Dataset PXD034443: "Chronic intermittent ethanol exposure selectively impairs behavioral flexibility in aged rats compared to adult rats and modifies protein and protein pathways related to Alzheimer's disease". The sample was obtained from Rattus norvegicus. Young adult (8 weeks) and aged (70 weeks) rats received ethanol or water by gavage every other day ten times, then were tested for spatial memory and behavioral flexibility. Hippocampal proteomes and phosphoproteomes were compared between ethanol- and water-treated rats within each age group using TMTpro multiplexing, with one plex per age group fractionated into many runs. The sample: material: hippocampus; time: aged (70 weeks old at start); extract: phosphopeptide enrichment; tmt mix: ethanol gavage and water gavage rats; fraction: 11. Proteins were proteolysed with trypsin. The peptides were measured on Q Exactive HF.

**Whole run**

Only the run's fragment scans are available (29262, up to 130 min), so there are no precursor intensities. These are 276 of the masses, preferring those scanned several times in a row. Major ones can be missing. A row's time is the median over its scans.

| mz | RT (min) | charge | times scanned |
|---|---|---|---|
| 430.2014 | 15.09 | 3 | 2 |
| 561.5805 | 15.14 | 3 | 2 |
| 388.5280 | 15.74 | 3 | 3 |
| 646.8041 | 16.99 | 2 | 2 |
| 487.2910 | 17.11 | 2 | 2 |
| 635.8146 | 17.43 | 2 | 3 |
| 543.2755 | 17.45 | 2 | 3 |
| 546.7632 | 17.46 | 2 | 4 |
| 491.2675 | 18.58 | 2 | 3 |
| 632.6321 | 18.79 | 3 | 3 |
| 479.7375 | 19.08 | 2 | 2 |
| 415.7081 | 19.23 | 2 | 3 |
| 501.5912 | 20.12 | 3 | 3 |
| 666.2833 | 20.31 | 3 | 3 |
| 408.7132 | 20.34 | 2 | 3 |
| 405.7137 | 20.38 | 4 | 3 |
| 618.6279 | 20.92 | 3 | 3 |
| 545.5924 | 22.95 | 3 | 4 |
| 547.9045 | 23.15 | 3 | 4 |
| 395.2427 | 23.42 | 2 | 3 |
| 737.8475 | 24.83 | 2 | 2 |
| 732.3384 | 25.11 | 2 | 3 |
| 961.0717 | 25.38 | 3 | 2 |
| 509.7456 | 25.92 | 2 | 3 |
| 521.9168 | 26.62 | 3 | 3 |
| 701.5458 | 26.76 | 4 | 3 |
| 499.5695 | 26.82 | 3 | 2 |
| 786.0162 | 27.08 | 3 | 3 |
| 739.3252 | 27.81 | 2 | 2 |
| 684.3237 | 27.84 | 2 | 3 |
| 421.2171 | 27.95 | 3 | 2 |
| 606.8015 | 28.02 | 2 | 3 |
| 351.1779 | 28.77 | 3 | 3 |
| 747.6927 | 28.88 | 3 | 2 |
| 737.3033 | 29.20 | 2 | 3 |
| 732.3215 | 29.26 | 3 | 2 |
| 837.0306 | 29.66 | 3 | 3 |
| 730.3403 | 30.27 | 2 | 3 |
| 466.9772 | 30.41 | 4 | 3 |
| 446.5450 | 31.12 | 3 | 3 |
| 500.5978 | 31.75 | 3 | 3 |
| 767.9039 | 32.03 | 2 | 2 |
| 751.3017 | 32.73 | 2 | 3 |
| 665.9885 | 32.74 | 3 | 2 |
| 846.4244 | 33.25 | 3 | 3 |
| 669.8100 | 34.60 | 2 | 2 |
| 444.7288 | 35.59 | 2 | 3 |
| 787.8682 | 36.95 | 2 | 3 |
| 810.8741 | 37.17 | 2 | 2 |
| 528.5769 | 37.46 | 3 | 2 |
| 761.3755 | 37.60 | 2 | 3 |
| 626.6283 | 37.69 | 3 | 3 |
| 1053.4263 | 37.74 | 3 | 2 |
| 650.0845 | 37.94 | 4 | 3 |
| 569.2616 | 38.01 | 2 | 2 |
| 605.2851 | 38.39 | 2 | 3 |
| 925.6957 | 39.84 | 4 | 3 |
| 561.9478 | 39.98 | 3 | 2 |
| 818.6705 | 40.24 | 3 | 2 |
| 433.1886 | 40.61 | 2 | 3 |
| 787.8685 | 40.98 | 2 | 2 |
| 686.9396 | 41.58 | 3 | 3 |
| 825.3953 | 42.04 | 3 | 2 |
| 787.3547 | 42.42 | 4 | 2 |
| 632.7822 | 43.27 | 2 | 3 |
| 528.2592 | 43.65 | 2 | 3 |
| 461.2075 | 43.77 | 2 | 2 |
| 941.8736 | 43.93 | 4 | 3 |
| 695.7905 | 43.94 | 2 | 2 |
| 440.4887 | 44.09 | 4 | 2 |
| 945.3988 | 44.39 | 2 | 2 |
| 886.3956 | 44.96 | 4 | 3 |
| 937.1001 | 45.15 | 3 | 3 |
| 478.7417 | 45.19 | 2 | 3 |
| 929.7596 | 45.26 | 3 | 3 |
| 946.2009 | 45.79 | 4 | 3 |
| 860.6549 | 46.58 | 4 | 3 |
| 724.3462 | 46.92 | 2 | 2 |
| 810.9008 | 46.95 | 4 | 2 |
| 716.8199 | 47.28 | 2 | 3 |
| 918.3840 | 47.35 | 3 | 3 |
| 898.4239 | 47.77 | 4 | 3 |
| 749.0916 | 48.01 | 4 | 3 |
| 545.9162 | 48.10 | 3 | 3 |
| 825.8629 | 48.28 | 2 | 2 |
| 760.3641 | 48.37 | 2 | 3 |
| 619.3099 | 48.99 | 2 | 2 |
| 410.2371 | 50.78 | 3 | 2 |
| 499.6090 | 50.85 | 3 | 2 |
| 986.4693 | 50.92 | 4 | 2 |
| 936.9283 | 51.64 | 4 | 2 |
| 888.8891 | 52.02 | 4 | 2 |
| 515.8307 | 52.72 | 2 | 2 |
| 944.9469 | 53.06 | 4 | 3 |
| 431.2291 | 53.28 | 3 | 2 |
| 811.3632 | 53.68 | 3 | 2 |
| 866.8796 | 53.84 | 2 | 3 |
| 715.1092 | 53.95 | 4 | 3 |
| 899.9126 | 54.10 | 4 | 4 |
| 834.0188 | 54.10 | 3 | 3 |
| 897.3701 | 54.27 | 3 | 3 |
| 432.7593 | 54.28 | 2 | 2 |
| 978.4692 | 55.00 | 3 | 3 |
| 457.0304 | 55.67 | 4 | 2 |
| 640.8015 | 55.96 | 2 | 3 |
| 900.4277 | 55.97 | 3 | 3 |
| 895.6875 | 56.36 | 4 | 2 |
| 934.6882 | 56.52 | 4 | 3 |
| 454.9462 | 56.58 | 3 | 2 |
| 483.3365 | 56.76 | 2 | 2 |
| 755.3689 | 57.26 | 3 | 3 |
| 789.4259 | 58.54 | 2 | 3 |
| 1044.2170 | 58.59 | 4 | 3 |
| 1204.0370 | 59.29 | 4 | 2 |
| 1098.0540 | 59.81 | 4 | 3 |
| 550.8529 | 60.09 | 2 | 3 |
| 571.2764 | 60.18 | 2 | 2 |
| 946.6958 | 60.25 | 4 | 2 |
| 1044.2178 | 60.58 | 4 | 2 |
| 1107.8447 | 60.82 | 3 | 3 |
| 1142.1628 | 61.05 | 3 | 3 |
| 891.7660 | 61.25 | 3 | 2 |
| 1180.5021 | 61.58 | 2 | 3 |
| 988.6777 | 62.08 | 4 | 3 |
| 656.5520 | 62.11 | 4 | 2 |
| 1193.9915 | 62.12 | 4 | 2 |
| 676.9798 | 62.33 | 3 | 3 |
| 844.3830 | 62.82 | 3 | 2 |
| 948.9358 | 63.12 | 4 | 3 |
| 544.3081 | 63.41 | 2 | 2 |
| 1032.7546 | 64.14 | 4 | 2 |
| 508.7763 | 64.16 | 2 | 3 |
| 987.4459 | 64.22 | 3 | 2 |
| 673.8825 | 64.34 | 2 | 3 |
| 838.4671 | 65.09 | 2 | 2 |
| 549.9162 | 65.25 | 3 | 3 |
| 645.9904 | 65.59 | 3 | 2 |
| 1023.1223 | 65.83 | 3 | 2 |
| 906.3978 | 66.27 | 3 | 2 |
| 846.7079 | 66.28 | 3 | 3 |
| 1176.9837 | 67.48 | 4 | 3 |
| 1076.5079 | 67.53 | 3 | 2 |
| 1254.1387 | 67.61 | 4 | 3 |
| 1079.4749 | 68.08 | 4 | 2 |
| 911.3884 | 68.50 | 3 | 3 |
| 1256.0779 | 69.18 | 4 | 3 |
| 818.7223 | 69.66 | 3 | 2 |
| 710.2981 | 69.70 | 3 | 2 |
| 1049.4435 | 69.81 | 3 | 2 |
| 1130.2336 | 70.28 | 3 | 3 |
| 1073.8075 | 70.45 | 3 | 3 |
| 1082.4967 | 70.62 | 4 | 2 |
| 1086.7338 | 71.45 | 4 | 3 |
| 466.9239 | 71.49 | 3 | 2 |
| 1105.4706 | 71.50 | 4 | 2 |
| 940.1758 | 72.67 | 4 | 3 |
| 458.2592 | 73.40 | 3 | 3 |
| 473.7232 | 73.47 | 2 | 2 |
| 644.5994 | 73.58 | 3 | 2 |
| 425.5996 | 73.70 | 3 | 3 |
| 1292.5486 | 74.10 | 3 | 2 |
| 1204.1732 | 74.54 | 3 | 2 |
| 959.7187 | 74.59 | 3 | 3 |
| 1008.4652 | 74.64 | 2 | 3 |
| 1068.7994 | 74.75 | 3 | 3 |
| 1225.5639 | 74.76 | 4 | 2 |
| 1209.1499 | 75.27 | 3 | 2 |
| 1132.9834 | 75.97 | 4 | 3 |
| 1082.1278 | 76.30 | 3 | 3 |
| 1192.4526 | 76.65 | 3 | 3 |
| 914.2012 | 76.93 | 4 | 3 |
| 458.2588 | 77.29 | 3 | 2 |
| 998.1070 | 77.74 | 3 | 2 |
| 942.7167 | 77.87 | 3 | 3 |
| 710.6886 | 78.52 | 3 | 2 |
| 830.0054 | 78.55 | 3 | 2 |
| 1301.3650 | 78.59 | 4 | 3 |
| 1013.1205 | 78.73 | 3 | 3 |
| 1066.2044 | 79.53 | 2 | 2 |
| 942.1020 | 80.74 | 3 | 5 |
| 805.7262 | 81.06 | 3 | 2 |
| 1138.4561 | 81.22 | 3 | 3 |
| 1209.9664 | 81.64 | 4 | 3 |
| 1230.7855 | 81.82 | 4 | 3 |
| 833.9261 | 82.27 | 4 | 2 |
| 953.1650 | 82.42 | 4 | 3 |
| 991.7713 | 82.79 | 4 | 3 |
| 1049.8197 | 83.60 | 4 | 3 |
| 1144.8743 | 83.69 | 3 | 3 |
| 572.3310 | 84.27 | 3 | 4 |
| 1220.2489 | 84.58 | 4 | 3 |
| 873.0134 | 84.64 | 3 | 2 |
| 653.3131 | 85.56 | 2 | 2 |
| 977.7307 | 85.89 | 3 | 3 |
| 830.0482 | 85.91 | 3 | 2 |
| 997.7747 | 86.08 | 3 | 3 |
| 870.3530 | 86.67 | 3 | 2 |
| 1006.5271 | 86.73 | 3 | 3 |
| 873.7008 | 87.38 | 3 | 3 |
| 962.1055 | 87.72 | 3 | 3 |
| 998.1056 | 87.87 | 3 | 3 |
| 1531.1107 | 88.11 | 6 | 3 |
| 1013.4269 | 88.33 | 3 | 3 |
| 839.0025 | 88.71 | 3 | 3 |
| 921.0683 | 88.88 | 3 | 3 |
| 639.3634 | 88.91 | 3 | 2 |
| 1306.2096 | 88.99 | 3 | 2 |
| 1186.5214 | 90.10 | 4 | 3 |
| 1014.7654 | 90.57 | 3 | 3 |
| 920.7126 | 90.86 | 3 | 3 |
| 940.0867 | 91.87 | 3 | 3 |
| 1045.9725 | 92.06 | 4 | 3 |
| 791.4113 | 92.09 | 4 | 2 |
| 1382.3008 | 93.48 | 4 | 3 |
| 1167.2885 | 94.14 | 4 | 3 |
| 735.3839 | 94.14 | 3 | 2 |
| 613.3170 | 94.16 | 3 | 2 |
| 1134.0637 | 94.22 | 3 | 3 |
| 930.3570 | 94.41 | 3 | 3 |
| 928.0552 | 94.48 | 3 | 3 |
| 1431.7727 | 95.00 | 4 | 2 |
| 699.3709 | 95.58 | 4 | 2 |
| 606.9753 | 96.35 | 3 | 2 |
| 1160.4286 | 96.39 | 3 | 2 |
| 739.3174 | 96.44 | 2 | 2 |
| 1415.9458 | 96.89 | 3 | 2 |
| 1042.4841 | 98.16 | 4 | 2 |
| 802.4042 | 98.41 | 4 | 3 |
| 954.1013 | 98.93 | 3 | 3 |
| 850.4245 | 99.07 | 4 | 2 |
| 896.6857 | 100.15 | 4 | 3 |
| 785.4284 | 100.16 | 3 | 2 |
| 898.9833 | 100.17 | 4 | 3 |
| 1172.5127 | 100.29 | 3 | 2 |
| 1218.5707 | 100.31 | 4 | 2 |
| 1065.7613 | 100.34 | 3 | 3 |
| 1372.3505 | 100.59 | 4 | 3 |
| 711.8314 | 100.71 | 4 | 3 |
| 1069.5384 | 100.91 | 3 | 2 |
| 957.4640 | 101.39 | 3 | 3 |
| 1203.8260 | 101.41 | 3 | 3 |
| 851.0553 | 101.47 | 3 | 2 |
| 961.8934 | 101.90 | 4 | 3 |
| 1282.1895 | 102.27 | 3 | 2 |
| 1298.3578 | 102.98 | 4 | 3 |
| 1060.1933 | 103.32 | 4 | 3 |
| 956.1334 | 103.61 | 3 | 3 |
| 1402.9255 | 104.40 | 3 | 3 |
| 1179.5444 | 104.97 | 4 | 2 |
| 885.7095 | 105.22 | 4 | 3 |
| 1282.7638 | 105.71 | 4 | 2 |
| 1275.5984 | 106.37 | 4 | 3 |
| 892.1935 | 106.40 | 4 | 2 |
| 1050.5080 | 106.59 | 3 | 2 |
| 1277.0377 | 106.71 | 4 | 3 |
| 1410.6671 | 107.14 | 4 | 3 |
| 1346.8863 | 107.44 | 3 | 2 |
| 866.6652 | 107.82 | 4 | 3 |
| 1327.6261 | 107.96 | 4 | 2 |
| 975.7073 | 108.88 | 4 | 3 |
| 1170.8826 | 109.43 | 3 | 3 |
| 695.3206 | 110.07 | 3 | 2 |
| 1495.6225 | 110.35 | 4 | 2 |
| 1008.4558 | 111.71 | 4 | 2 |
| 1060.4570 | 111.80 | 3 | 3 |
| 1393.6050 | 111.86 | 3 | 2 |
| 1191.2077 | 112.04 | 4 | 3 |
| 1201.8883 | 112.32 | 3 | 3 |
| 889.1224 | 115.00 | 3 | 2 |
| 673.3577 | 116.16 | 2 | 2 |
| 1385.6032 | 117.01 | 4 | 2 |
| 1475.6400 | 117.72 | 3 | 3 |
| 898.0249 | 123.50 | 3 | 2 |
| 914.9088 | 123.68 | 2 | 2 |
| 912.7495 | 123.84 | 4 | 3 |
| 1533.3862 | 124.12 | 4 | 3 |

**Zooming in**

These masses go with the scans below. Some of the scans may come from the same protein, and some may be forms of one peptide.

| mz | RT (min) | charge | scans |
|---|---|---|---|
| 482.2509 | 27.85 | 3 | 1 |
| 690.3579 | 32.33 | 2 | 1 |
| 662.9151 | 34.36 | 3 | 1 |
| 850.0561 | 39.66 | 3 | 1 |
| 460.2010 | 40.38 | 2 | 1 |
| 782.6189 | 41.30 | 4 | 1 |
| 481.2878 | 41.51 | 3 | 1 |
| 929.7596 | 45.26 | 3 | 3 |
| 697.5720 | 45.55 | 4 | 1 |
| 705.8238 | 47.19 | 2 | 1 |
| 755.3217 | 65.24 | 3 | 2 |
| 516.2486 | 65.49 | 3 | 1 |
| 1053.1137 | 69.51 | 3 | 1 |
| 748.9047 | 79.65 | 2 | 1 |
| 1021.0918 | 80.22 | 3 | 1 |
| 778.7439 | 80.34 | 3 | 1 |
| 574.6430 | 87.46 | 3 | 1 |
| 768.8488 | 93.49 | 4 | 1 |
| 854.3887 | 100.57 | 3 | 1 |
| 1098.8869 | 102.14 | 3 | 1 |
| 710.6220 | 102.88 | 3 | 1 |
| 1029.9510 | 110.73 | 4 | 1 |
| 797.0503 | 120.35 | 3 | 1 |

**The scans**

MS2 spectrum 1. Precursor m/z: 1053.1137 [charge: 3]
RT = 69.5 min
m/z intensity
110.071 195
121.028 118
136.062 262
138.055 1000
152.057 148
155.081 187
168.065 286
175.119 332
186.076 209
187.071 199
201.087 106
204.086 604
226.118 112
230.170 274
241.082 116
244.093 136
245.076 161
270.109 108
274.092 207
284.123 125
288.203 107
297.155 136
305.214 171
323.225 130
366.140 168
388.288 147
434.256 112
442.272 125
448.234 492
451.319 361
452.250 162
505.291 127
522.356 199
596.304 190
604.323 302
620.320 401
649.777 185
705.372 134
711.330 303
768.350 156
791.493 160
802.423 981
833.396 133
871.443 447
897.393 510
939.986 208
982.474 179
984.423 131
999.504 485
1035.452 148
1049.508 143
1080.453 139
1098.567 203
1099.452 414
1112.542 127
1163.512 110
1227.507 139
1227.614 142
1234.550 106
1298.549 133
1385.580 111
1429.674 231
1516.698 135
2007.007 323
Candidates, best first: {"[+304.2071]-M[+15.9949]GSDGESDQASGTSSDEVQS[+79.9663]PTGVC[+57.0215]LR": "almost certain"}
Protein: Cyclin-dependent kinase 17 (Cdk17, O35831)
Peak labels:
175.119 → y1
187.071 → internal GE
244.093 → internal DQ
245.076 → internal DE
288.203 → y2
305.214 → intact tag
448.234 → y3
452.250 → b1
596.304 → b3
604.323 → y5
705.372 → y6
711.330 → b4
768.350 → b5
802.423 → y7
833.396 → b6-CH4SO
871.443 → y8-H3PO4
897.393 → b6
984.423 → b7
999.504 → y9-H3PO4
1035.452 → b8-CH4SO
1080.453 → y9-NH3
1098.567 → y10-H3PO4
1099.452 → b8
1163.512 → b9-CH4SO
1227.507 → b9
1227.614 → y11-H3PO4
1234.550 → b10-CH4SO
1298.549 → b10
1385.580 → b11
1429.674 → y13-H3PO4
1516.698 → y14-H3PO4

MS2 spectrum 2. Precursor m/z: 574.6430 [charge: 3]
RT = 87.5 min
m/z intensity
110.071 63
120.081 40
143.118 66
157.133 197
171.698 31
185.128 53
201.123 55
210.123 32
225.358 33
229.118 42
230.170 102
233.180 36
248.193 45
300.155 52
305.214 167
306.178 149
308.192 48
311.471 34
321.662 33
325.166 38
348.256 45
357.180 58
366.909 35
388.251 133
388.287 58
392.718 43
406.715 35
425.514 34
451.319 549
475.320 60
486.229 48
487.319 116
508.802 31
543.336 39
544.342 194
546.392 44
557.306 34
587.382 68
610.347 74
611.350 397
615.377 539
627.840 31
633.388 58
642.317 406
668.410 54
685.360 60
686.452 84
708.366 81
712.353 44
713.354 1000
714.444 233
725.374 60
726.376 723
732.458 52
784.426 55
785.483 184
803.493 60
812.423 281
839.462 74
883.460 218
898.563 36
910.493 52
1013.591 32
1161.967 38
Candidates, best first: {"[+304.2071]-T[+79.9663]VGAVALDC[+57.0215]K[+304.2071]": "almost certain"}
Protein: Isoaspartyl peptidase/L-asparaginase (Asrgl1, Q8VI04)
Peak labels:
157.133 → internal AL-CO
185.128 → internal AL
201.123 → internal LD-CO
229.118 → internal LD
300.155 → internal ALD
305.214 → intact tag
306.178 → y2++
451.319 → y1
486.229 → b1
487.319 → b2-H3PO4
544.342 → b3-H3PO4
557.306 → a2
611.350 → y2
615.377 → b4-H3PO4
642.317 → b3
685.360 → a4
708.366 → y3-H2O
713.354 → b4
714.444 → b5-H3PO4
726.376 → y3
784.426 → a5
785.483 → b6-H3PO4
812.423 → b5
839.462 → y4
883.460 → b6
898.563 → b7-H3PO4
910.493 → y5
1013.591 → b8-H3PO4

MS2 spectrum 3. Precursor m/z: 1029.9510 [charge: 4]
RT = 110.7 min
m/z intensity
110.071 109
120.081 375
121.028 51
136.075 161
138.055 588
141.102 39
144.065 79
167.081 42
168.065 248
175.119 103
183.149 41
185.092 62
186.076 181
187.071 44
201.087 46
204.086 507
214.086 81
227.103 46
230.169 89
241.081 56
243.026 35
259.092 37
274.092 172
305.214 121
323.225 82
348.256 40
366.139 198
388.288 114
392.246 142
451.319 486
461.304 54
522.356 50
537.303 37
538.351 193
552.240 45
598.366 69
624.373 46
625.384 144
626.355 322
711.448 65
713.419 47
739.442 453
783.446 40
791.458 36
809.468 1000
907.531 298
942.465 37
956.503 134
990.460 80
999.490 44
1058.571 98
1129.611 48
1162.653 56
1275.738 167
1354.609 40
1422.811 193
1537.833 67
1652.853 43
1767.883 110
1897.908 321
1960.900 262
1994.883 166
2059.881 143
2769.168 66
Candidates, best first: {"[+304.2071]-SPHLPAPTGLFDDDDNDS[+79.9663]DEDDNFFM[+15.9949]PSSSK[+304.2071]": "almost certain"}
Protein: WASH complex subunit 2 (Washc2, Q80X08)
Peak labels:
110.071 → imm(H)
120.081 → imm(F)
167.081 → internal PS-H2O
185.092 → internal PS
305.214 → intact tag
392.246 → b1
451.319 → y1
461.304 → a2
537.303 → internal PAPTGL
538.351 → y2
598.366 → a3
625.384 → y3
626.355 → b3
711.448 → a4
739.442 → b4
791.458 → y5-H2O
809.468 → y5
907.531 → b6
956.503 → y6
990.460 → b16-NH3++
1162.653 → b9
1275.738 → b10
1422.811 → b11
1537.833 → b12
1652.853 → b13
1767.883 → b14
2769.168 → b23-H3PO4

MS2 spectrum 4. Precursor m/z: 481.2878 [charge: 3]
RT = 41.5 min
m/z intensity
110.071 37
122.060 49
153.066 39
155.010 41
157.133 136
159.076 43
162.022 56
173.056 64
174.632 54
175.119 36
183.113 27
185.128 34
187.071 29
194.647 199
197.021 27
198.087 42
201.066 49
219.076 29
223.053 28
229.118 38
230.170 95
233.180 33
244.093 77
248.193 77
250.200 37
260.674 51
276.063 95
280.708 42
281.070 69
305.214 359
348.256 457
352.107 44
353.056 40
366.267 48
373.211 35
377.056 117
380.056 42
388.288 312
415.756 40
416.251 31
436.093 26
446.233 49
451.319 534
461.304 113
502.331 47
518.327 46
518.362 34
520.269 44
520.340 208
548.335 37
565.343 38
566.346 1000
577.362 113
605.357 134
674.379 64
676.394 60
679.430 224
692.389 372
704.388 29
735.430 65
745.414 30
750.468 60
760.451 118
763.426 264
Candidates, best first: {"SK[+304.2071]GDALDK[+304.2071]": "almost certain"}
Protein: BAR/IMD domain-containing adapter protein 2 (Baiap2, Q6GMN2)
Peak labels:
157.133 → internal AL-CO
159.076 → internal DA-CO
173.056 → internal GD
185.128 → internal AL
187.071 → internal DA
229.118 → internal LD
244.093 → internal GDA
260.674 → b2++
305.214 → intact tag
373.211 → b5-H2O++
451.319 → y1
502.331 → b2-H2O
520.340 → b2
548.335 → y2-H2O
566.346 → y2
577.362 → b3
605.357 → internal K[+304.2071]GD
674.379 → b4-H2O
676.394 → internal K[+304.2071]GDA
679.430 → y3
692.389 → b4
735.430 → a5
745.414 → b5-H2O
750.468 → y4
763.426 → b5

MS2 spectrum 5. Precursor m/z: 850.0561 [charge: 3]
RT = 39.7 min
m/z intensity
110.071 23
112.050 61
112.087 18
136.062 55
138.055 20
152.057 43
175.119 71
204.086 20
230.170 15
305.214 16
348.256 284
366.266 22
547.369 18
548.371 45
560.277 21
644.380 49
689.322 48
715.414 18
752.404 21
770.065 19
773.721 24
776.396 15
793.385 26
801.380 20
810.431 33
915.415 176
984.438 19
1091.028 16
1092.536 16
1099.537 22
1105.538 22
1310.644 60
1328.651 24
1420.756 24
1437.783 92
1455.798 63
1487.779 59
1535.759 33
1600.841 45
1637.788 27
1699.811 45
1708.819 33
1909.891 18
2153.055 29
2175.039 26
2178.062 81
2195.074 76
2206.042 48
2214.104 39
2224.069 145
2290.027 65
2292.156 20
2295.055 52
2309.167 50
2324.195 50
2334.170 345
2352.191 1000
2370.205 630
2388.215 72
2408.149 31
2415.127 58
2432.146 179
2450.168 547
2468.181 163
Candidates, best first: {"[+304.2071]-RNS[+79.9663]APTEGLRS[+79.9663]PEEQQER": "highly likely", "[+304.2071]-RNS[+79.9663]APT[+79.9663]EGLRSPEEQQER": "less likely"}
Protein: Death domain-associated protein 6 (Daxx, A0A8I6GLP1)
Peak labels under the best match:
112.087 → imm(R-NH3)
175.119 → y1
305.214 → intact tag
547.369 → a2
560.277 → y4
644.380 → b3-H3PO4
689.322 → y5
715.414 → b4-H3PO4
915.415 → y7
984.438 → y8-H3PO4
1310.644 → b9
1535.759 → b11-H3PO4
1637.788 → y14-H3PO4
1708.819 → y15-H3PO4

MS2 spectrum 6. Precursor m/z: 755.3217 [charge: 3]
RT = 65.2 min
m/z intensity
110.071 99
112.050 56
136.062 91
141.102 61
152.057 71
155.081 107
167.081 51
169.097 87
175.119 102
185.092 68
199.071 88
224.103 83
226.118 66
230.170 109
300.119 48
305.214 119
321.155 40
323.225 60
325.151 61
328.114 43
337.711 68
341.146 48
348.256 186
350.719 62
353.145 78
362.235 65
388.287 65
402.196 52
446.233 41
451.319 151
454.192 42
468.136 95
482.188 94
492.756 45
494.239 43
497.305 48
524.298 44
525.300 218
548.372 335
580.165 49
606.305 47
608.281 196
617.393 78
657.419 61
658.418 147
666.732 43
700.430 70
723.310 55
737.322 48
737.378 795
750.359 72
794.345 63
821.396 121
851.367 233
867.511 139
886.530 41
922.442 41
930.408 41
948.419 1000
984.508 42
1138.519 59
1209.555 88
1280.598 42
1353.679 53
Candidates, best first: no confident match

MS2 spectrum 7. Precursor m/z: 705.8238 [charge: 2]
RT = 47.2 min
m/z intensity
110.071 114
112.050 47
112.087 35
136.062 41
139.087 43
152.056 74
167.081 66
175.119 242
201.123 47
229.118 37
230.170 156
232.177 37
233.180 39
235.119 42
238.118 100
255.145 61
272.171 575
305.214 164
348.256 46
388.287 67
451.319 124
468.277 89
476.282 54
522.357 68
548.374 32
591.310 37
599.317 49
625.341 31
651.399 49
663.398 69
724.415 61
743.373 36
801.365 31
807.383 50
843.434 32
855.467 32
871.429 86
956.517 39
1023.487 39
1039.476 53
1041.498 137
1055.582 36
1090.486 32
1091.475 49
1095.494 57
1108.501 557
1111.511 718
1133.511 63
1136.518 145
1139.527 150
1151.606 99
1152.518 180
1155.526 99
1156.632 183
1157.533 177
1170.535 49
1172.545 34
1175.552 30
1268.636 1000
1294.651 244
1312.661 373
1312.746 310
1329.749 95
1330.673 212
Candidates, best first: {"[+304.2071]-YMSGQTS[+79.9663]PR": "almost certain"}
Protein: RAB guanine nucleotide exchange factor 1 (Rabgef1, A0A8I6ABA8)
Peak labels:
112.087 → imm(R-NH3)
175.119 → y1
255.145 → y2-NH3
272.171 → y2
305.214 → intact tag
468.277 → b1
599.317 → b2
743.373 → b4
843.434 → a5
871.429 → b5
1041.498 → b7-H3PO4

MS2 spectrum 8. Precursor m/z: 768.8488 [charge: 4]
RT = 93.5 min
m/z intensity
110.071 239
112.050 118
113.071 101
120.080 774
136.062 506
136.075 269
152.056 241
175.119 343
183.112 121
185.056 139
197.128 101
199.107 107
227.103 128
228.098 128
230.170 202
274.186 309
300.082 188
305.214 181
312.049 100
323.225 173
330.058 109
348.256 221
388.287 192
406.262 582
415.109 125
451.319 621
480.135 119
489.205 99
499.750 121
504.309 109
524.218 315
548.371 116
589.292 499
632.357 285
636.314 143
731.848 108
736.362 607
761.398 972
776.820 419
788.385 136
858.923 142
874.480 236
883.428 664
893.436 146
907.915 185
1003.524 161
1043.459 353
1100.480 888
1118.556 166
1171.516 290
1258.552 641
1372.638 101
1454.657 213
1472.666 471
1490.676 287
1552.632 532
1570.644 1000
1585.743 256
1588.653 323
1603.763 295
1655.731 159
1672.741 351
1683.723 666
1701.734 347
Candidates, best first: {"[+304.2071]-ESDRS[+79.9663]HSGSSSSLLSAGC[+57.0215]FFGEEVR": "more likely than not", "[+304.2071]-ESDRSHS[+79.9663]GSSSSLLSAGC[+57.0215]FFGEEVR": "less likely", "[+304.2071]-ES[+79.9663]DRSHSGSSSSLLSAGC[+57.0215]FFGEEVR": "less likely"}
Protein: Tectonin beta-propeller repeat-containing protein 1 (Tecpr1, Q3ZBA0)
Peak labels under the best match:
110.071 → imm(H)
120.080 → imm(F)
175.119 → y1
274.186 → y2
305.214 → intact tag
406.262 → a1
499.750 → b6-H3PO4++
589.292 → y5
636.314 → b3
736.362 → y6
858.923 → b14-H3PO4++
883.428 → y7
907.915 → b14++
1043.459 → y8
1100.480 → y9
1171.516 → y10
1258.552 → y11
1490.676 → b12-H3PO4
1570.644 → b12-H2O
1588.653 → b12
1603.763 → b13-H3PO4
1683.723 → b13-H2O
1701.734 → b13

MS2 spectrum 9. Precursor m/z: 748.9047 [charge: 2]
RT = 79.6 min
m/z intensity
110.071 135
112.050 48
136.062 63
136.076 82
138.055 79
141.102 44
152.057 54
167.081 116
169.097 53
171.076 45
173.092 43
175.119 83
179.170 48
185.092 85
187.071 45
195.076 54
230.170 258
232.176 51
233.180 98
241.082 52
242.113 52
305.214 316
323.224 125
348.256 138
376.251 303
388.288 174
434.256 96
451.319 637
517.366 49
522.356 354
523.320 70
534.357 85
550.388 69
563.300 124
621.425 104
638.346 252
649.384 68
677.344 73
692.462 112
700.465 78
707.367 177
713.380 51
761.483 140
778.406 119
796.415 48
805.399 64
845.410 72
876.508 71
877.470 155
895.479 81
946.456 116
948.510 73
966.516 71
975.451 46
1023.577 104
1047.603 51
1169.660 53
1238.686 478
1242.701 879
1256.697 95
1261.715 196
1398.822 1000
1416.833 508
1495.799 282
Candidates, best first: {"[+304.2071]-AFDS[+79.9663]AVAK[+304.2071]": "almost certain"}
Protein: MICOS complex subunit Mic60 (Immt, Q3KR86)
Peak labels:
305.214 → intact tag
348.256 → a1
376.251 → b1
451.319 → y1
522.356 → y2
523.320 → b2
621.425 → y3
638.346 → b3
692.462 → y4
707.367 → b4-H3PO4
761.483 → y5-H3PO4
778.406 → b5-H3PO4
876.508 → y6-H3PO4
877.470 → b6-H3PO4
948.510 → b7-H3PO4
975.451 → b6
1023.577 → y7-H3PO4

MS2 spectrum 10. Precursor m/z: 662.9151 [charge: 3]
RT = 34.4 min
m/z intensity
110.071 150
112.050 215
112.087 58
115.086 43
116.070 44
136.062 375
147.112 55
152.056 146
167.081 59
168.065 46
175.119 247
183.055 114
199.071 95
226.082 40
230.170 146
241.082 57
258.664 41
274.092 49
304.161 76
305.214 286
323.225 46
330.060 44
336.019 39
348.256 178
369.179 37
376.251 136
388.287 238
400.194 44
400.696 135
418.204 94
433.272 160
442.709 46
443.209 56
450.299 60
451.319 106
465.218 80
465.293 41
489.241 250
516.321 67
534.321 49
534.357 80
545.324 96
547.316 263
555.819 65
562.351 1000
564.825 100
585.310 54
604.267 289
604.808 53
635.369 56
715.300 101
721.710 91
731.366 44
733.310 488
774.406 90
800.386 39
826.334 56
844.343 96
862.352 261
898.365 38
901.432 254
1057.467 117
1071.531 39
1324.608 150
Candidates, best first: {"[+304.2071]-AGNS[+79.9663]DS[+79.9663]EEEDANER": "almost certain"}
Protein: WASH complex subunit 2 (Washc2, Q80X08)
Peak labels:
112.087 → imm(R-NH3)
175.119 → y1
304.161 → y2
305.214 → intact tag
348.256 → a1
376.251 → b1
400.194 → y3-H2O
418.204 → y3
433.272 → b2
489.241 → y4
547.316 → b3
604.267 → y5
715.300 → y6-H2O
731.366 → b5-H3PO4
733.310 → y6
844.343 → y7-H2O
862.352 → y7
898.365 → b6-H3PO4

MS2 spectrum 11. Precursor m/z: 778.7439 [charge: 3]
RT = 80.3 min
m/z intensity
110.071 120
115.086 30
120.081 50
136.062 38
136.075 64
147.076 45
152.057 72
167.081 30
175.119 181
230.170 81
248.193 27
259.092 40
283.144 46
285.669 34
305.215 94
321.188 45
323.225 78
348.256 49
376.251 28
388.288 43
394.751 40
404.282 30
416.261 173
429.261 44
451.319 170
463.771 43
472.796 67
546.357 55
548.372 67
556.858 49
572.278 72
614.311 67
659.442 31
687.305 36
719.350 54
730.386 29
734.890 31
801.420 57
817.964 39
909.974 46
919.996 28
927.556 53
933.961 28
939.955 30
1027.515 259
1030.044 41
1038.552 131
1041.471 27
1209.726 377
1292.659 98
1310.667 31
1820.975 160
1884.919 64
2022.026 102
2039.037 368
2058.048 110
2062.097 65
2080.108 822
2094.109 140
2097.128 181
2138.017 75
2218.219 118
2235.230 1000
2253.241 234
Candidates, best first: {"[+304.2071]-LQLERPVS[+79.9663]PEAQADLQR": "almost certain"}
Protein: NHS like 3 (Nhsl3, A0A8I6B5N9)
Peak labels:
175.119 → y1
305.215 → intact tag
416.261 → y3
472.796 → b5++
546.357 → b2
659.442 → b3
687.305 → y12-NH3++
730.386 → y6
801.420 → y7
817.964 → b12-H3PO4++
909.974 → y16-H3PO4++
927.556 → b5-NH3
1027.515 → y9
1209.726 → b8-H3PO4
1292.659 → y12-H3PO4
1820.975 → b14-H3PO4

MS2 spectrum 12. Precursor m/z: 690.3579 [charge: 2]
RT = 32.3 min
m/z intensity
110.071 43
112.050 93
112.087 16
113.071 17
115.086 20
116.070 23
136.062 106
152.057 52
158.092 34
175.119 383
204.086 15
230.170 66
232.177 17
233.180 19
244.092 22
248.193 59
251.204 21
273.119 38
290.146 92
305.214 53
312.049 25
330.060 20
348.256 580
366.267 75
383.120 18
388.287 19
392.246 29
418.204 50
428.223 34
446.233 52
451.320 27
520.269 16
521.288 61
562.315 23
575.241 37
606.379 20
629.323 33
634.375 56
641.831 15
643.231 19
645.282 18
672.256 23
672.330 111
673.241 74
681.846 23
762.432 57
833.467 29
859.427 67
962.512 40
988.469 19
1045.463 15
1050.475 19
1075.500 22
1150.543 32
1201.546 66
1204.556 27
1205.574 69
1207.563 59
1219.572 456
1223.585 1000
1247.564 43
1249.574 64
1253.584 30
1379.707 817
Candidates, best first: {"[+304.2071]-SEIQAEQDR": "almost certain"}
Protein: MICOS complex subunit Mic60 (Immt, Q3KR86)
Peak labels:
112.087 → imm(R-NH3)
158.092 → y1-NH3
175.119 → y1
273.119 → y2-NH3
290.146 → y2
305.214 → intact tag
392.246 → b1
418.204 → y3
521.288 → b2
606.379 → a3
634.375 → b3
681.846 → precursor-NH3++
762.432 → b4
833.467 → b5
859.427 → y7
962.512 → b6
988.469 → y8
1379.707 → precursor

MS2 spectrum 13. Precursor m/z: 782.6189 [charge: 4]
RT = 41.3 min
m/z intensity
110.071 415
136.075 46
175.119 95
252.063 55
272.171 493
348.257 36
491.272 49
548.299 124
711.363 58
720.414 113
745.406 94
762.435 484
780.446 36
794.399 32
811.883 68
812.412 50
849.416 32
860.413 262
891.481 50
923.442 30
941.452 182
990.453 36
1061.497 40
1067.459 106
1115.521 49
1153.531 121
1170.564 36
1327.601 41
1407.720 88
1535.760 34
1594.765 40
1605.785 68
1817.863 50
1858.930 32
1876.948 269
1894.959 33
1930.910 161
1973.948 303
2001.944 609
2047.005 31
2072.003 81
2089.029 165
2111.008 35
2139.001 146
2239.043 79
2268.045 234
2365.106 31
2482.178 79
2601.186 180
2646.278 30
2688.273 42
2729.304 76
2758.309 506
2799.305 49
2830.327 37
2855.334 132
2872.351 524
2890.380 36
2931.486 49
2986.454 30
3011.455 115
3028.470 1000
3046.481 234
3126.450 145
Candidates, best first: {"[+304.2071]-GADYTEPDSPREPPGGAHEPAPRS[+79.9663]PR": "almost certain"}
Protein: Voltage-dependent P/Q-type calcium channel subunit alpha (Cacna1a, A0A0G2JXK1)
Peak labels:
110.071 → imm(H)
136.075 → imm(Y)
175.119 → y1
272.171 → y2
548.299 → b3
711.363 → b4
762.435 → y7-H3PO4
794.399 → b5-H2O
811.883 → b12++
812.412 → b5
860.413 → y7
891.481 → y8-H3PO4
923.442 → b6-H2O
941.452 → b6
1061.497 → b18-NH3++
1153.531 → b8
1407.720 → y14-H3PO4
1876.948 → y18-H3PO4
1930.910 → b16
1973.948 → a17
2001.944 → b17
2089.029 → y20-H3PO4
2111.008 → a18
2139.001 → b18
2268.045 → b19
2365.106 → b20
2482.178 → y23-H3PO4
2758.309 → b24-H3PO4

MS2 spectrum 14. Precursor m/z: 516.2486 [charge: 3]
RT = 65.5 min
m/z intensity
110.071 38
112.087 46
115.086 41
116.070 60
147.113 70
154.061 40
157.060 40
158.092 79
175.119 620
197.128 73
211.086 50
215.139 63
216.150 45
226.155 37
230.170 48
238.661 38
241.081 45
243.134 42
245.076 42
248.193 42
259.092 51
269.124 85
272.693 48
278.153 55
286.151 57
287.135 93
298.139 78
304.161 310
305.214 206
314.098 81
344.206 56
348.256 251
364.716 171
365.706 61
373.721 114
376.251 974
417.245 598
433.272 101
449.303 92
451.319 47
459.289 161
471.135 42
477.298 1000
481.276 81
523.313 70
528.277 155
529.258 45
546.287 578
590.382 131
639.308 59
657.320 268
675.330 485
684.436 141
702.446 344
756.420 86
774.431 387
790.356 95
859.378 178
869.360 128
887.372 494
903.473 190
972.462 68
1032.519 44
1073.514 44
Candidates, best first: {"[+304.2071]-ATIS[+79.9663]DEEIER": "almost certain"}
Protein: Charged multivesicular body protein 2B (Chmp2b, A0A8I6AB52)
Peak labels:
112.087 → imm(R-NH3)
158.092 → y1-NH3
175.119 → y1
197.128 → internal TI-H2O
215.139 → internal TI
241.081 → internal EE-H2O
243.134 → internal EI
245.076 → internal DE
259.092 → internal EE
286.151 → y2-H2O
287.135 → y2-NH3
304.161 → y2
305.214 → intact tag
348.256 → a1
376.251 → b1
417.245 → y3
449.303 → a2
459.289 → b2-H2O
477.298 → b2
528.277 → y4-H2O
529.258 → y4-NH3
546.287 → y4
590.382 → b3
657.320 → y5-H2O
675.330 → y5
774.431 → b5-H3PO4
790.356 → y6
859.378 → y7-H3PO4
903.473 → b6-H3PO4
972.462 → y8-H3PO4
1032.519 → b7-H3PO4
1073.514 → y9-H3PO4

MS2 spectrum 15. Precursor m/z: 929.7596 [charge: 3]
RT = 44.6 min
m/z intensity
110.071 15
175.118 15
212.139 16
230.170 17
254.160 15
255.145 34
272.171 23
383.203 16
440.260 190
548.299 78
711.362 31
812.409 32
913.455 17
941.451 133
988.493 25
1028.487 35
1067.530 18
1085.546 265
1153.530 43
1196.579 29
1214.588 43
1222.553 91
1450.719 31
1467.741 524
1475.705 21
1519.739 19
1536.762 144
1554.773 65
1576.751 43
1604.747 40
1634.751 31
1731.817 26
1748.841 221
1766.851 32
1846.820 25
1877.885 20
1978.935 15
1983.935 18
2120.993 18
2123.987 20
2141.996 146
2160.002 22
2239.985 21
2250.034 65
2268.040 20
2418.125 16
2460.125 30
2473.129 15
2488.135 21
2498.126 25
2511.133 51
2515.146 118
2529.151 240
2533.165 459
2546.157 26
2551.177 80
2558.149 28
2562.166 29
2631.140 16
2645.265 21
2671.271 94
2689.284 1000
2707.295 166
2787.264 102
Relative to scan 13, the neutral mass is about 340.19 Da lighter. The peaks in common include scan 13's b3, b4, b5, b6, b8, y1 and y2.
Candidates, best first: {"[+304.2071]-GADYTEPDS[+79.9663]PREPPGGAHEPAPR": "almost certain"}
Protein: Voltage-dependent P/Q-type calcium channel subunit alpha (Cacna1a, A0A0G2JXK1)
Peak labels:
110.071 → imm(H)
175.118 → y1
254.160 → y2-H2O
255.145 → y2-NH3
272.171 → y2
383.203 → internal PRE
440.260 → y4
548.299 → b3
711.362 → b4
812.409 → b5
913.455 → a6
941.451 → b6
988.493 → y10
1067.530 → y11-H2O
1085.546 → y11
1153.530 → b8
1196.579 → y12-H2O
1214.588 → y12
1222.553 → b9-H3PO4
1450.719 → y14-NH3
1467.741 → y14
1475.705 → b11-H3PO4
1536.762 → y15-H3PO4
1604.747 → b12-H3PO4
1634.751 → y15
1748.841 → y17-H3PO4
1846.820 → y17
1877.885 → y18-H3PO4
1978.935 → y19-H3PO4
1983.935 → b17-H3PO4
2120.993 → b18-H3PO4
2141.996 → y20-H3PO4
2239.985 → y20
2250.034 → b19-H3PO4
2418.125 → b21-H3PO4
2787.264 → precursor

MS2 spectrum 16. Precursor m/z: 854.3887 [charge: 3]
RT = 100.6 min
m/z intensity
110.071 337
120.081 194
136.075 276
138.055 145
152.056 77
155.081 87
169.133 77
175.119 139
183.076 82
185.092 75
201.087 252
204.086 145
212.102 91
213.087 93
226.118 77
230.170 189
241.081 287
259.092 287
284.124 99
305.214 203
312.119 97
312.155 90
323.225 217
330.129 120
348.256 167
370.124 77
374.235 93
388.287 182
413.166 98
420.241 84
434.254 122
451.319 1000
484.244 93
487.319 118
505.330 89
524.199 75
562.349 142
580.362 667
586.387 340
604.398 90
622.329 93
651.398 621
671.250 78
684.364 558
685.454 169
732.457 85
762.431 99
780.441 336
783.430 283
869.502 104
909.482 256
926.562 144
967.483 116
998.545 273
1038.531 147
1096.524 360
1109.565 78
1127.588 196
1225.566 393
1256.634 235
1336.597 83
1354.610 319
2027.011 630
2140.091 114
Candidates, best first: {"[+304.2071]-S[+79.9663]LVVS[+79.9663]DEEEAEEEAEK[+304.2071]": "almost certain"}
Protein: MORC family CW-type zinc finger 2 (Morc2, A0A0G2JWF7)
Peak labels:
183.076 → internal EA-H2O
201.087 → internal EA
241.081 → internal EE-H2O
259.092 → internal EE
305.214 → intact tag
312.119 → internal EEA-H2O
330.129 → internal EEA
451.319 → y1
487.319 → b2-H3PO4
562.349 → y2-H2O
580.362 → y2
586.387 → b3-H3PO4
651.398 → y3
684.364 → b3
685.454 → b4-H3PO4
762.431 → y4-H2O
780.441 → y4
783.430 → b4
909.482 → y5
967.483 → b6-H3PO4
1038.531 → y6
1096.524 → b7-H3PO4
1109.565 → y7
1225.566 → b8-H3PO4
1354.610 → b9-H3PO4

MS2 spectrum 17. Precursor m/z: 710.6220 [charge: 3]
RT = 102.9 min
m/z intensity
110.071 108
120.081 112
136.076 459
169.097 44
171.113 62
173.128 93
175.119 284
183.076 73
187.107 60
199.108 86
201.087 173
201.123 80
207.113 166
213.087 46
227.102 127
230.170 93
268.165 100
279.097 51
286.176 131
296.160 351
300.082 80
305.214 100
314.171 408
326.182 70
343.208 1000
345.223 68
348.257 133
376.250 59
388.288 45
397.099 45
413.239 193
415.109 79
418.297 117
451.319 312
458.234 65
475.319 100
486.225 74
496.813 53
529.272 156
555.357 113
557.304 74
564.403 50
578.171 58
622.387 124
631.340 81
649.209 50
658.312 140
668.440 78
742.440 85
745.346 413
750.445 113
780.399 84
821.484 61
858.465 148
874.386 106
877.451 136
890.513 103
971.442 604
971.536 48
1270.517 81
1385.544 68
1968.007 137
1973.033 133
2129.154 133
Candidates, best first: {"[+42.0106]-ASLVAYDDS[+79.9663]DPESEADPAR": "highly likely", "[+42.0106]-ASLVAY[+79.9663]DDSDPESEADPAR": "less likely"}
Protein: WD repeat domain 25 (ENSRNOG00000066526, A0A8I6A8M5)
Peak labels under the best match:
136.076 → imm(Y)
169.097 → internal PA
171.113 → internal VA
173.128 → internal SL-CO
175.119 → y1
183.076 → b2-H2O
199.108 → internal PE-CO
201.087 → b2
201.123 → internal SL
213.087 → internal DP
227.102 → internal PE
279.097 → internal YD
286.176 → a3
296.160 → b3-H2O
314.171 → b3
326.182 → y3-NH3
343.208 → y3
413.239 → b4
458.234 → y4
486.225 → y9++
529.272 → y5
658.312 → y6
745.346 → y7
874.386 → y8
971.442 → y9
1270.517 → y12-H3PO4
1385.544 → y13-H3PO4

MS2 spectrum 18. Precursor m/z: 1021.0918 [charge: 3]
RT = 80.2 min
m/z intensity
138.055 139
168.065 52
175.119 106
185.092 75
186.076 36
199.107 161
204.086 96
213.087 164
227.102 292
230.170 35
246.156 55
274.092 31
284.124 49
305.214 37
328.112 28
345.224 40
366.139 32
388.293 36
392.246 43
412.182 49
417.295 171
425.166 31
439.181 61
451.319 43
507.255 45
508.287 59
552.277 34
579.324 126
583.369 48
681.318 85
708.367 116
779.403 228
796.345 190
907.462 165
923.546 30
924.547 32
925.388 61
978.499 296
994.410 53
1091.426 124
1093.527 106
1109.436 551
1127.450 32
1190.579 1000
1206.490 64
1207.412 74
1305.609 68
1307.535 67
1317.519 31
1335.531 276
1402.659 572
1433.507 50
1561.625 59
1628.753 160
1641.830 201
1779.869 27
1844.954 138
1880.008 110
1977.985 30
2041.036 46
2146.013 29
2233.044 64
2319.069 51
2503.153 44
Candidates, best first: {"[+304.2071]-SC[+57.0215]EDES[+79.9663]DPEPEPDPDAQAEAYVAR": "almost certain"}
Protein: F-box/WD repeat-containing protein 9 (Fbxw9, A6IY33)
Peak labels:
175.119 → y1
185.092 → internal DP-CO
199.107 → internal PE-CO
213.087 → internal DP
227.102 → internal PE
246.156 → y2
284.124 → internal PDA
305.214 → intact tag
328.112 → internal DPD
345.224 → y3
392.246 → b1
412.182 → internal PDAQ
425.166 → internal PDPD
439.181 → internal DPEP
508.287 → y4
552.277 → b2
579.324 → y5
681.318 → b3
708.367 → y6
779.403 → y7
796.345 → b4
907.462 → y8
925.388 → b5
978.499 → y9
994.410 → b6-H3PO4
1093.527 → y10
1109.436 → b7-H3PO4
1190.579 → y11
1206.490 → b8-H3PO4
1207.412 → b7
1305.609 → y12
1402.659 → y13
1433.507 → b9
1561.625 → b11-H3PO4
1628.753 → y15

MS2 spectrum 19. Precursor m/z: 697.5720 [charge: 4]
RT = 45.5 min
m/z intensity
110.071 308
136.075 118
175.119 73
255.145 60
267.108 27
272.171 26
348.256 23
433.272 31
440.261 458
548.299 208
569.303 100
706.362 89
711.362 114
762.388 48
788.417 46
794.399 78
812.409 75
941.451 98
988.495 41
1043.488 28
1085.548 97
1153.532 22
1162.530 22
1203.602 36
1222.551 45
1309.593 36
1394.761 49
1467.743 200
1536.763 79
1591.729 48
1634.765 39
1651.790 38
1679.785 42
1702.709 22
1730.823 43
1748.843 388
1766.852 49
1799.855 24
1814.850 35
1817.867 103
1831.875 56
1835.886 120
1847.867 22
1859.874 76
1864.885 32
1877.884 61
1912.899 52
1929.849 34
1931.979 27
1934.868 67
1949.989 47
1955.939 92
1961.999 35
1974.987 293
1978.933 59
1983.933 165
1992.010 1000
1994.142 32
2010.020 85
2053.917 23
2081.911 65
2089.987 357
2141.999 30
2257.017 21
The same neutral mass as scan 15, at another charge. Recurring here: that scan's b6, b8, y1, y2, y4, y10, y11 and y14.
Candidates, best first: {"[+304.2071]-GADYTEPDS[+79.9663]PREPPGGAHEPAPR": "almost certain"}
Protein: Voltage-dependent P/Q-type calcium channel subunit alpha (Cacna1a, A0A0G2JXK1)
Peak labels:
110.071 → imm(H)
136.075 → imm(Y)
175.119 → y1
255.145 → y2-NH3
267.108 → internal HE
272.171 → y2
433.272 → b2
440.261 → y4
548.299 → b3
569.303 → y5
706.362 → y6
711.362 → b4
794.399 → b5-H2O
812.409 → b5
941.451 → b6
988.495 → y10
1085.548 → y11
1153.532 → b8
1222.551 → b9-H3PO4
1467.743 → y14
1536.763 → y15-H3PO4
1651.790 → y16-H3PO4
1748.843 → y17-H3PO4
1877.884 → y18-H3PO4
1912.899 → b16-H3PO4
1978.933 → y19-H3PO4
1983.933 → b17-H3PO4
2053.917 → a17
2081.911 → b17
2141.999 → y20-H3PO4
2257.017 → y21-H3PO4

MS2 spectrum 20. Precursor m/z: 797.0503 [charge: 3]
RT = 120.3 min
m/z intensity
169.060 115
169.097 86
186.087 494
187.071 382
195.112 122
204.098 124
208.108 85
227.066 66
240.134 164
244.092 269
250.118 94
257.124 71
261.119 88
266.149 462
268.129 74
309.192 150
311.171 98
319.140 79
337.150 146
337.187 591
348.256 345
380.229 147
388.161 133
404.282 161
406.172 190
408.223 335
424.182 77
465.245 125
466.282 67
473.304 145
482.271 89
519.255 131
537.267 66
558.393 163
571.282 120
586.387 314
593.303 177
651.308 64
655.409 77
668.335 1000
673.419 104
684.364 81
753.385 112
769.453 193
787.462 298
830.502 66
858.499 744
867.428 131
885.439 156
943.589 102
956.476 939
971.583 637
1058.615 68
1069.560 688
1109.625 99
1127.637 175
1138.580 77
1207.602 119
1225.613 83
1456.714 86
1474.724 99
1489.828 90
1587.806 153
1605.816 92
Candidates, best first: {"[+304.2071]-VS[+79.9663]LSNALSS[+79.9663]PTSLPPAAAGQG": "highly likely", "[+304.2071]-VS[+79.9663]LSNALSSPTS[+79.9663]LPPAAAGQG": "less likely"}
Protein: Isoform WA of Plasma membrane calcium-transporting ATPase 2 (Atp2b2, P11506-2) (or a close relative)
Peak labels under the best match:
169.097 → internal PA
186.087 → y2-H2O
187.071 → y2-NH3
195.112 → internal PP
204.098 → y2
240.134 → internal PAA
244.092 → y3-NH3
257.124 → internal AGQ
261.119 → y3
266.149 → internal PPA
311.171 → internal PAAA
337.187 → internal PPAA
404.282 → b1
408.223 → internal PPAAA
465.245 → internal PPAAAG
473.304 → b2-H3PO4
571.282 → b2
586.387 → b3-H3PO4
651.308 → y8-NH3
668.335 → y8
673.419 → b4-H3PO4
684.364 → b3
753.385 → b4-H2O
787.462 → b5-H3PO4
858.499 → b6-H3PO4
867.428 → b5-H2O
885.439 → b5
956.476 → b6
971.583 → b7-H3PO4
1058.615 → b8-H3PO4
1069.560 → b7
1138.580 → b8-H2O
1225.613 → b9-H3PO4

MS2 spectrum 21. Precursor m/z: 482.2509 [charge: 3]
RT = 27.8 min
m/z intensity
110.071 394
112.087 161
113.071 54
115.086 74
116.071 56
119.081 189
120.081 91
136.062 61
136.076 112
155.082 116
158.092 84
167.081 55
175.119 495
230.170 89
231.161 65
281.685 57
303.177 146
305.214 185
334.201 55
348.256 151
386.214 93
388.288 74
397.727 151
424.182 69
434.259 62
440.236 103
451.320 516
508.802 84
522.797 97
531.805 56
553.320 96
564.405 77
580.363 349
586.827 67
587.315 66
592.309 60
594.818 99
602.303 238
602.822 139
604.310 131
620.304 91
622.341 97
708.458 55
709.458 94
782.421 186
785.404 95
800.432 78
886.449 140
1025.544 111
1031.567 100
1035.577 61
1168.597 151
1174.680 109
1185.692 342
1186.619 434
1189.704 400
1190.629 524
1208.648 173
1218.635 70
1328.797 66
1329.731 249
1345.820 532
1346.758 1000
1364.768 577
Candidates, best first: {"[+304.2071]-RTYS[+79.9663]LHQR": "almost certain"}
Protein: NHS like 3 (Nhsl3, A0A8I6B5N9)
Peak labels:
110.071 → imm(H)
112.087 → imm(R-NH3)
136.076 → imm(Y)
158.092 → y1-NH3
175.119 → y1
231.161 → b1++
281.685 → b2++
303.177 → y2
305.214 → intact tag
397.727 → b4-H3PO4++
440.236 → y3
522.797 → b6-H3PO4++
553.320 → y4
586.827 → b7-H3PO4++
622.341 → y5-H3PO4
785.404 → y6-H3PO4
886.449 → y7-H3PO4

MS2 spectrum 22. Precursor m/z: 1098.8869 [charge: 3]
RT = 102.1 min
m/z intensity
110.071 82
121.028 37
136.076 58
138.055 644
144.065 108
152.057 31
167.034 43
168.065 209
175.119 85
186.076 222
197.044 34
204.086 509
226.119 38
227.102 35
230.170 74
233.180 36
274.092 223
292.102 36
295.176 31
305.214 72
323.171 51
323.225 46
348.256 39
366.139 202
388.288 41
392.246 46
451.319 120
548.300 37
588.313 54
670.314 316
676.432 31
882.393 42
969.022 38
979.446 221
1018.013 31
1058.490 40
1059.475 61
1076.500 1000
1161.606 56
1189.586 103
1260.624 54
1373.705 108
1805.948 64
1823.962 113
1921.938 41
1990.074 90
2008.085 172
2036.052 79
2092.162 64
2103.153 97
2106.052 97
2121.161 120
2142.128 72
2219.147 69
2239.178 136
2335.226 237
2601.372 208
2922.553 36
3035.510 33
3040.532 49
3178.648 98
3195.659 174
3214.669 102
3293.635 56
Candidates, best first: {"[+304.2071]-SSS[+79.9663]TGNLLDK[+304.2071]DDLALPPPDYGTSSR": "about even", "[+304.2071]-SS[+79.9663]STGNLLDK[+304.2071]DDLALPPPDYGTSSR": "less likely", "[+304.2071]-SSST[+79.9663]GNLLDK[+304.2071]DDLALPPPDYGTSSR": "less likely"}
Protein: BAR/IMD domain-containing adapter protein 2 (Baiap2, Q6GMN2)
Peak labels under the best match:
136.076 → imm(Y)
175.119 → y1
305.214 → intact tag
392.246 → b1
548.300 → b3-H3PO4
670.314 → y6
882.393 → y8
969.022 → b13-H3PO4++
979.446 → y9
1018.013 → b13++
1058.490 → y10-H2O
1059.475 → y10-NH3
1076.500 → y10
1161.606 → b9-H3PO4
1189.586 → y11
1260.624 → y12
1373.705 → y13
1823.962 → b12-H3PO4
1921.938 → b12
2008.085 → b14-H3PO4
2036.052 → y16
2106.052 → b14
2121.161 → b15-H3PO4
2219.147 → b15

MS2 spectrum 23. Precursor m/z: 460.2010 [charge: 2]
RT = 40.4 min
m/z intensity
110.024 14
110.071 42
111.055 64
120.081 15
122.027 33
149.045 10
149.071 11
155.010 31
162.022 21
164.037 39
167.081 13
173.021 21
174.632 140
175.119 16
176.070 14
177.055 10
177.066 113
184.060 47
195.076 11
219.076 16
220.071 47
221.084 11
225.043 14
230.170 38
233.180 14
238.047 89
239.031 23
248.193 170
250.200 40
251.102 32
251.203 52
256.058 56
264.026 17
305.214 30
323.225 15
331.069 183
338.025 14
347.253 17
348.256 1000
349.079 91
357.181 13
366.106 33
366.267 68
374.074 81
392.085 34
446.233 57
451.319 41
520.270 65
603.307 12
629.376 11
Candidates, best first: none found

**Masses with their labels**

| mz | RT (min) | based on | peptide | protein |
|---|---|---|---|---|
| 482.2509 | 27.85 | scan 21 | [+304.2071]-RTYS[+79.9663]LHQR | Nhsl3 |
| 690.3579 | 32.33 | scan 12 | [+304.2071]-SEIQAEQDR | Immt |
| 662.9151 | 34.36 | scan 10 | [+304.2071]-AGNS[+79.9663]DS[+79.9663]EEEDANER | Washc2 |
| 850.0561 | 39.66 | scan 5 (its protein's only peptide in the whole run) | [+304.2071]-RNS[+79.9663]APTEGLRS[+79.9663]PEEQQER (site uncertain) | Daxx (rests on one peptide) |
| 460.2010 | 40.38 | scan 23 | unknown | - |
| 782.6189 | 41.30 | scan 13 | [+304.2071]-GADYTEPDSPREPPGGAHEPAPRS[+79.9663]PR | Cacna1a |
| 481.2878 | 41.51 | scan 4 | SK[+304.2071]GDALDK[+304.2071] | Baiap2 |
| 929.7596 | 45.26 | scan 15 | [+304.2071]-GADYTEPDS[+79.9663]PREPPGGAHEPAPR | Cacna1a |
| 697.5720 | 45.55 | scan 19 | [+304.2071]-GADYTEPDS[+79.9663]PREPPGGAHEPAPR | Cacna1a |
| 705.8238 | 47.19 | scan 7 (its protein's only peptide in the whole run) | [+304.2071]-YMSGQTS[+79.9663]PR | Rabgef1 (rests on one peptide) |
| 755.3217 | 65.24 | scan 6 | unknown | - |
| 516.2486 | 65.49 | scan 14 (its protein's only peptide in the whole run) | [+304.2071]-ATIS[+79.9663]DEEIER | Chmp2b (rests on one peptide) |
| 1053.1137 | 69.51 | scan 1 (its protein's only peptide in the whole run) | [+304.2071]-M[+15.9949]GSDGESDQASGTSSDEVQS[+79.9663]PTGVC[+57.0215]LR | Cdk17 (rests on one peptide) |
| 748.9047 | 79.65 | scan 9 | [+304.2071]-AFDS[+79.9663]AVAK[+304.2071] | Immt |
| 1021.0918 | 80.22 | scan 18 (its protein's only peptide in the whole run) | [+304.2071]-SC[+57.0215]EDES[+79.9663]DPEPEPDPDAQAEAYVAR | Fbxw9 (rests on one peptide) |
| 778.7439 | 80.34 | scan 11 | [+304.2071]-LQLERPVS[+79.9663]PEAQADLQR | Nhsl3 |
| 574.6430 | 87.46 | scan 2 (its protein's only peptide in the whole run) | [+304.2071]-T[+79.9663]VGAVALDC[+57.0215]K[+304.2071] | Asrgl1 (rests on one peptide) |
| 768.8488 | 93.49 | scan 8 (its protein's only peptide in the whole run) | [+304.2071]-ESDRS[+79.9663]HSGSSSSLLSAGC[+57.0215]FFGEEVR (site uncertain) | Tecpr1 (rests on one peptide) |
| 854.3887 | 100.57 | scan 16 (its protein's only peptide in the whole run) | [+304.2071]-S[+79.9663]LVVS[+79.9663]DEEEAEEEAEK[+304.2071] | Morc2 (rests on one peptide) |
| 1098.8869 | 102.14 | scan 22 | [+304.2071]-SSS[+79.9663]TGNLLDK[+304.2071]DDLALPPPDYGTSSR (site uncertain) | Baiap2 |
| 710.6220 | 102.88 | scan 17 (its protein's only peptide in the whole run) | [+42.0106]-ASLVAYDDS[+79.9663]DPESEADPAR (site uncertain) | WD repeat domain 25 (A0A8I6A8M5) (rests on one peptide) |
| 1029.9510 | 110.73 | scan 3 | [+304.2071]-SPHLPAPTGLFDDDDNDS[+79.9663]DEDDNFFM[+15.9949]PSSSK[+304.2071] | Washc2 |
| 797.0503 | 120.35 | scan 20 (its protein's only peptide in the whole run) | [+304.2071]-VS[+79.9663]LSNALSS[+79.9663]PTSLPPAAAGQG (site uncertain) | Atp2b2 (or a close relative) (rests on one peptide) |

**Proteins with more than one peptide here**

- Scans 3 and 10: 2 peptides of WASH complex subunit 2 (Washc2, Q80X08). These scans cover residues 154-167 and 431-461 of its 1328 residues.
- Scans 4 and 22: 2 peptides of BAR/IMD domain-containing adapter protein 2 (Baiap2, Q6GMN2). These scans cover residues 129-136 and 453-477 of its 535 residues.
- Scans 9 and 12: 2 peptides of MICOS complex subunit Mic60 (Immt, Q3KR86). These scans cover residues 396-403 and 410-418 of its 609 residues.
- Scans 11 and 21: 2 peptides of NHS like 3 (Nhsl3, A0A8I6B5N9). These scans cover residues 500-507 and 964-980 of its 1073 residues.
- Scans 13, 15 and 19: 2 peptides of Voltage-dependent P/Q-type calcium channel subunit alpha (Cacna1a, A0A0G2JXK1). These scans cover residues 2385-2410 of its 2458 residues.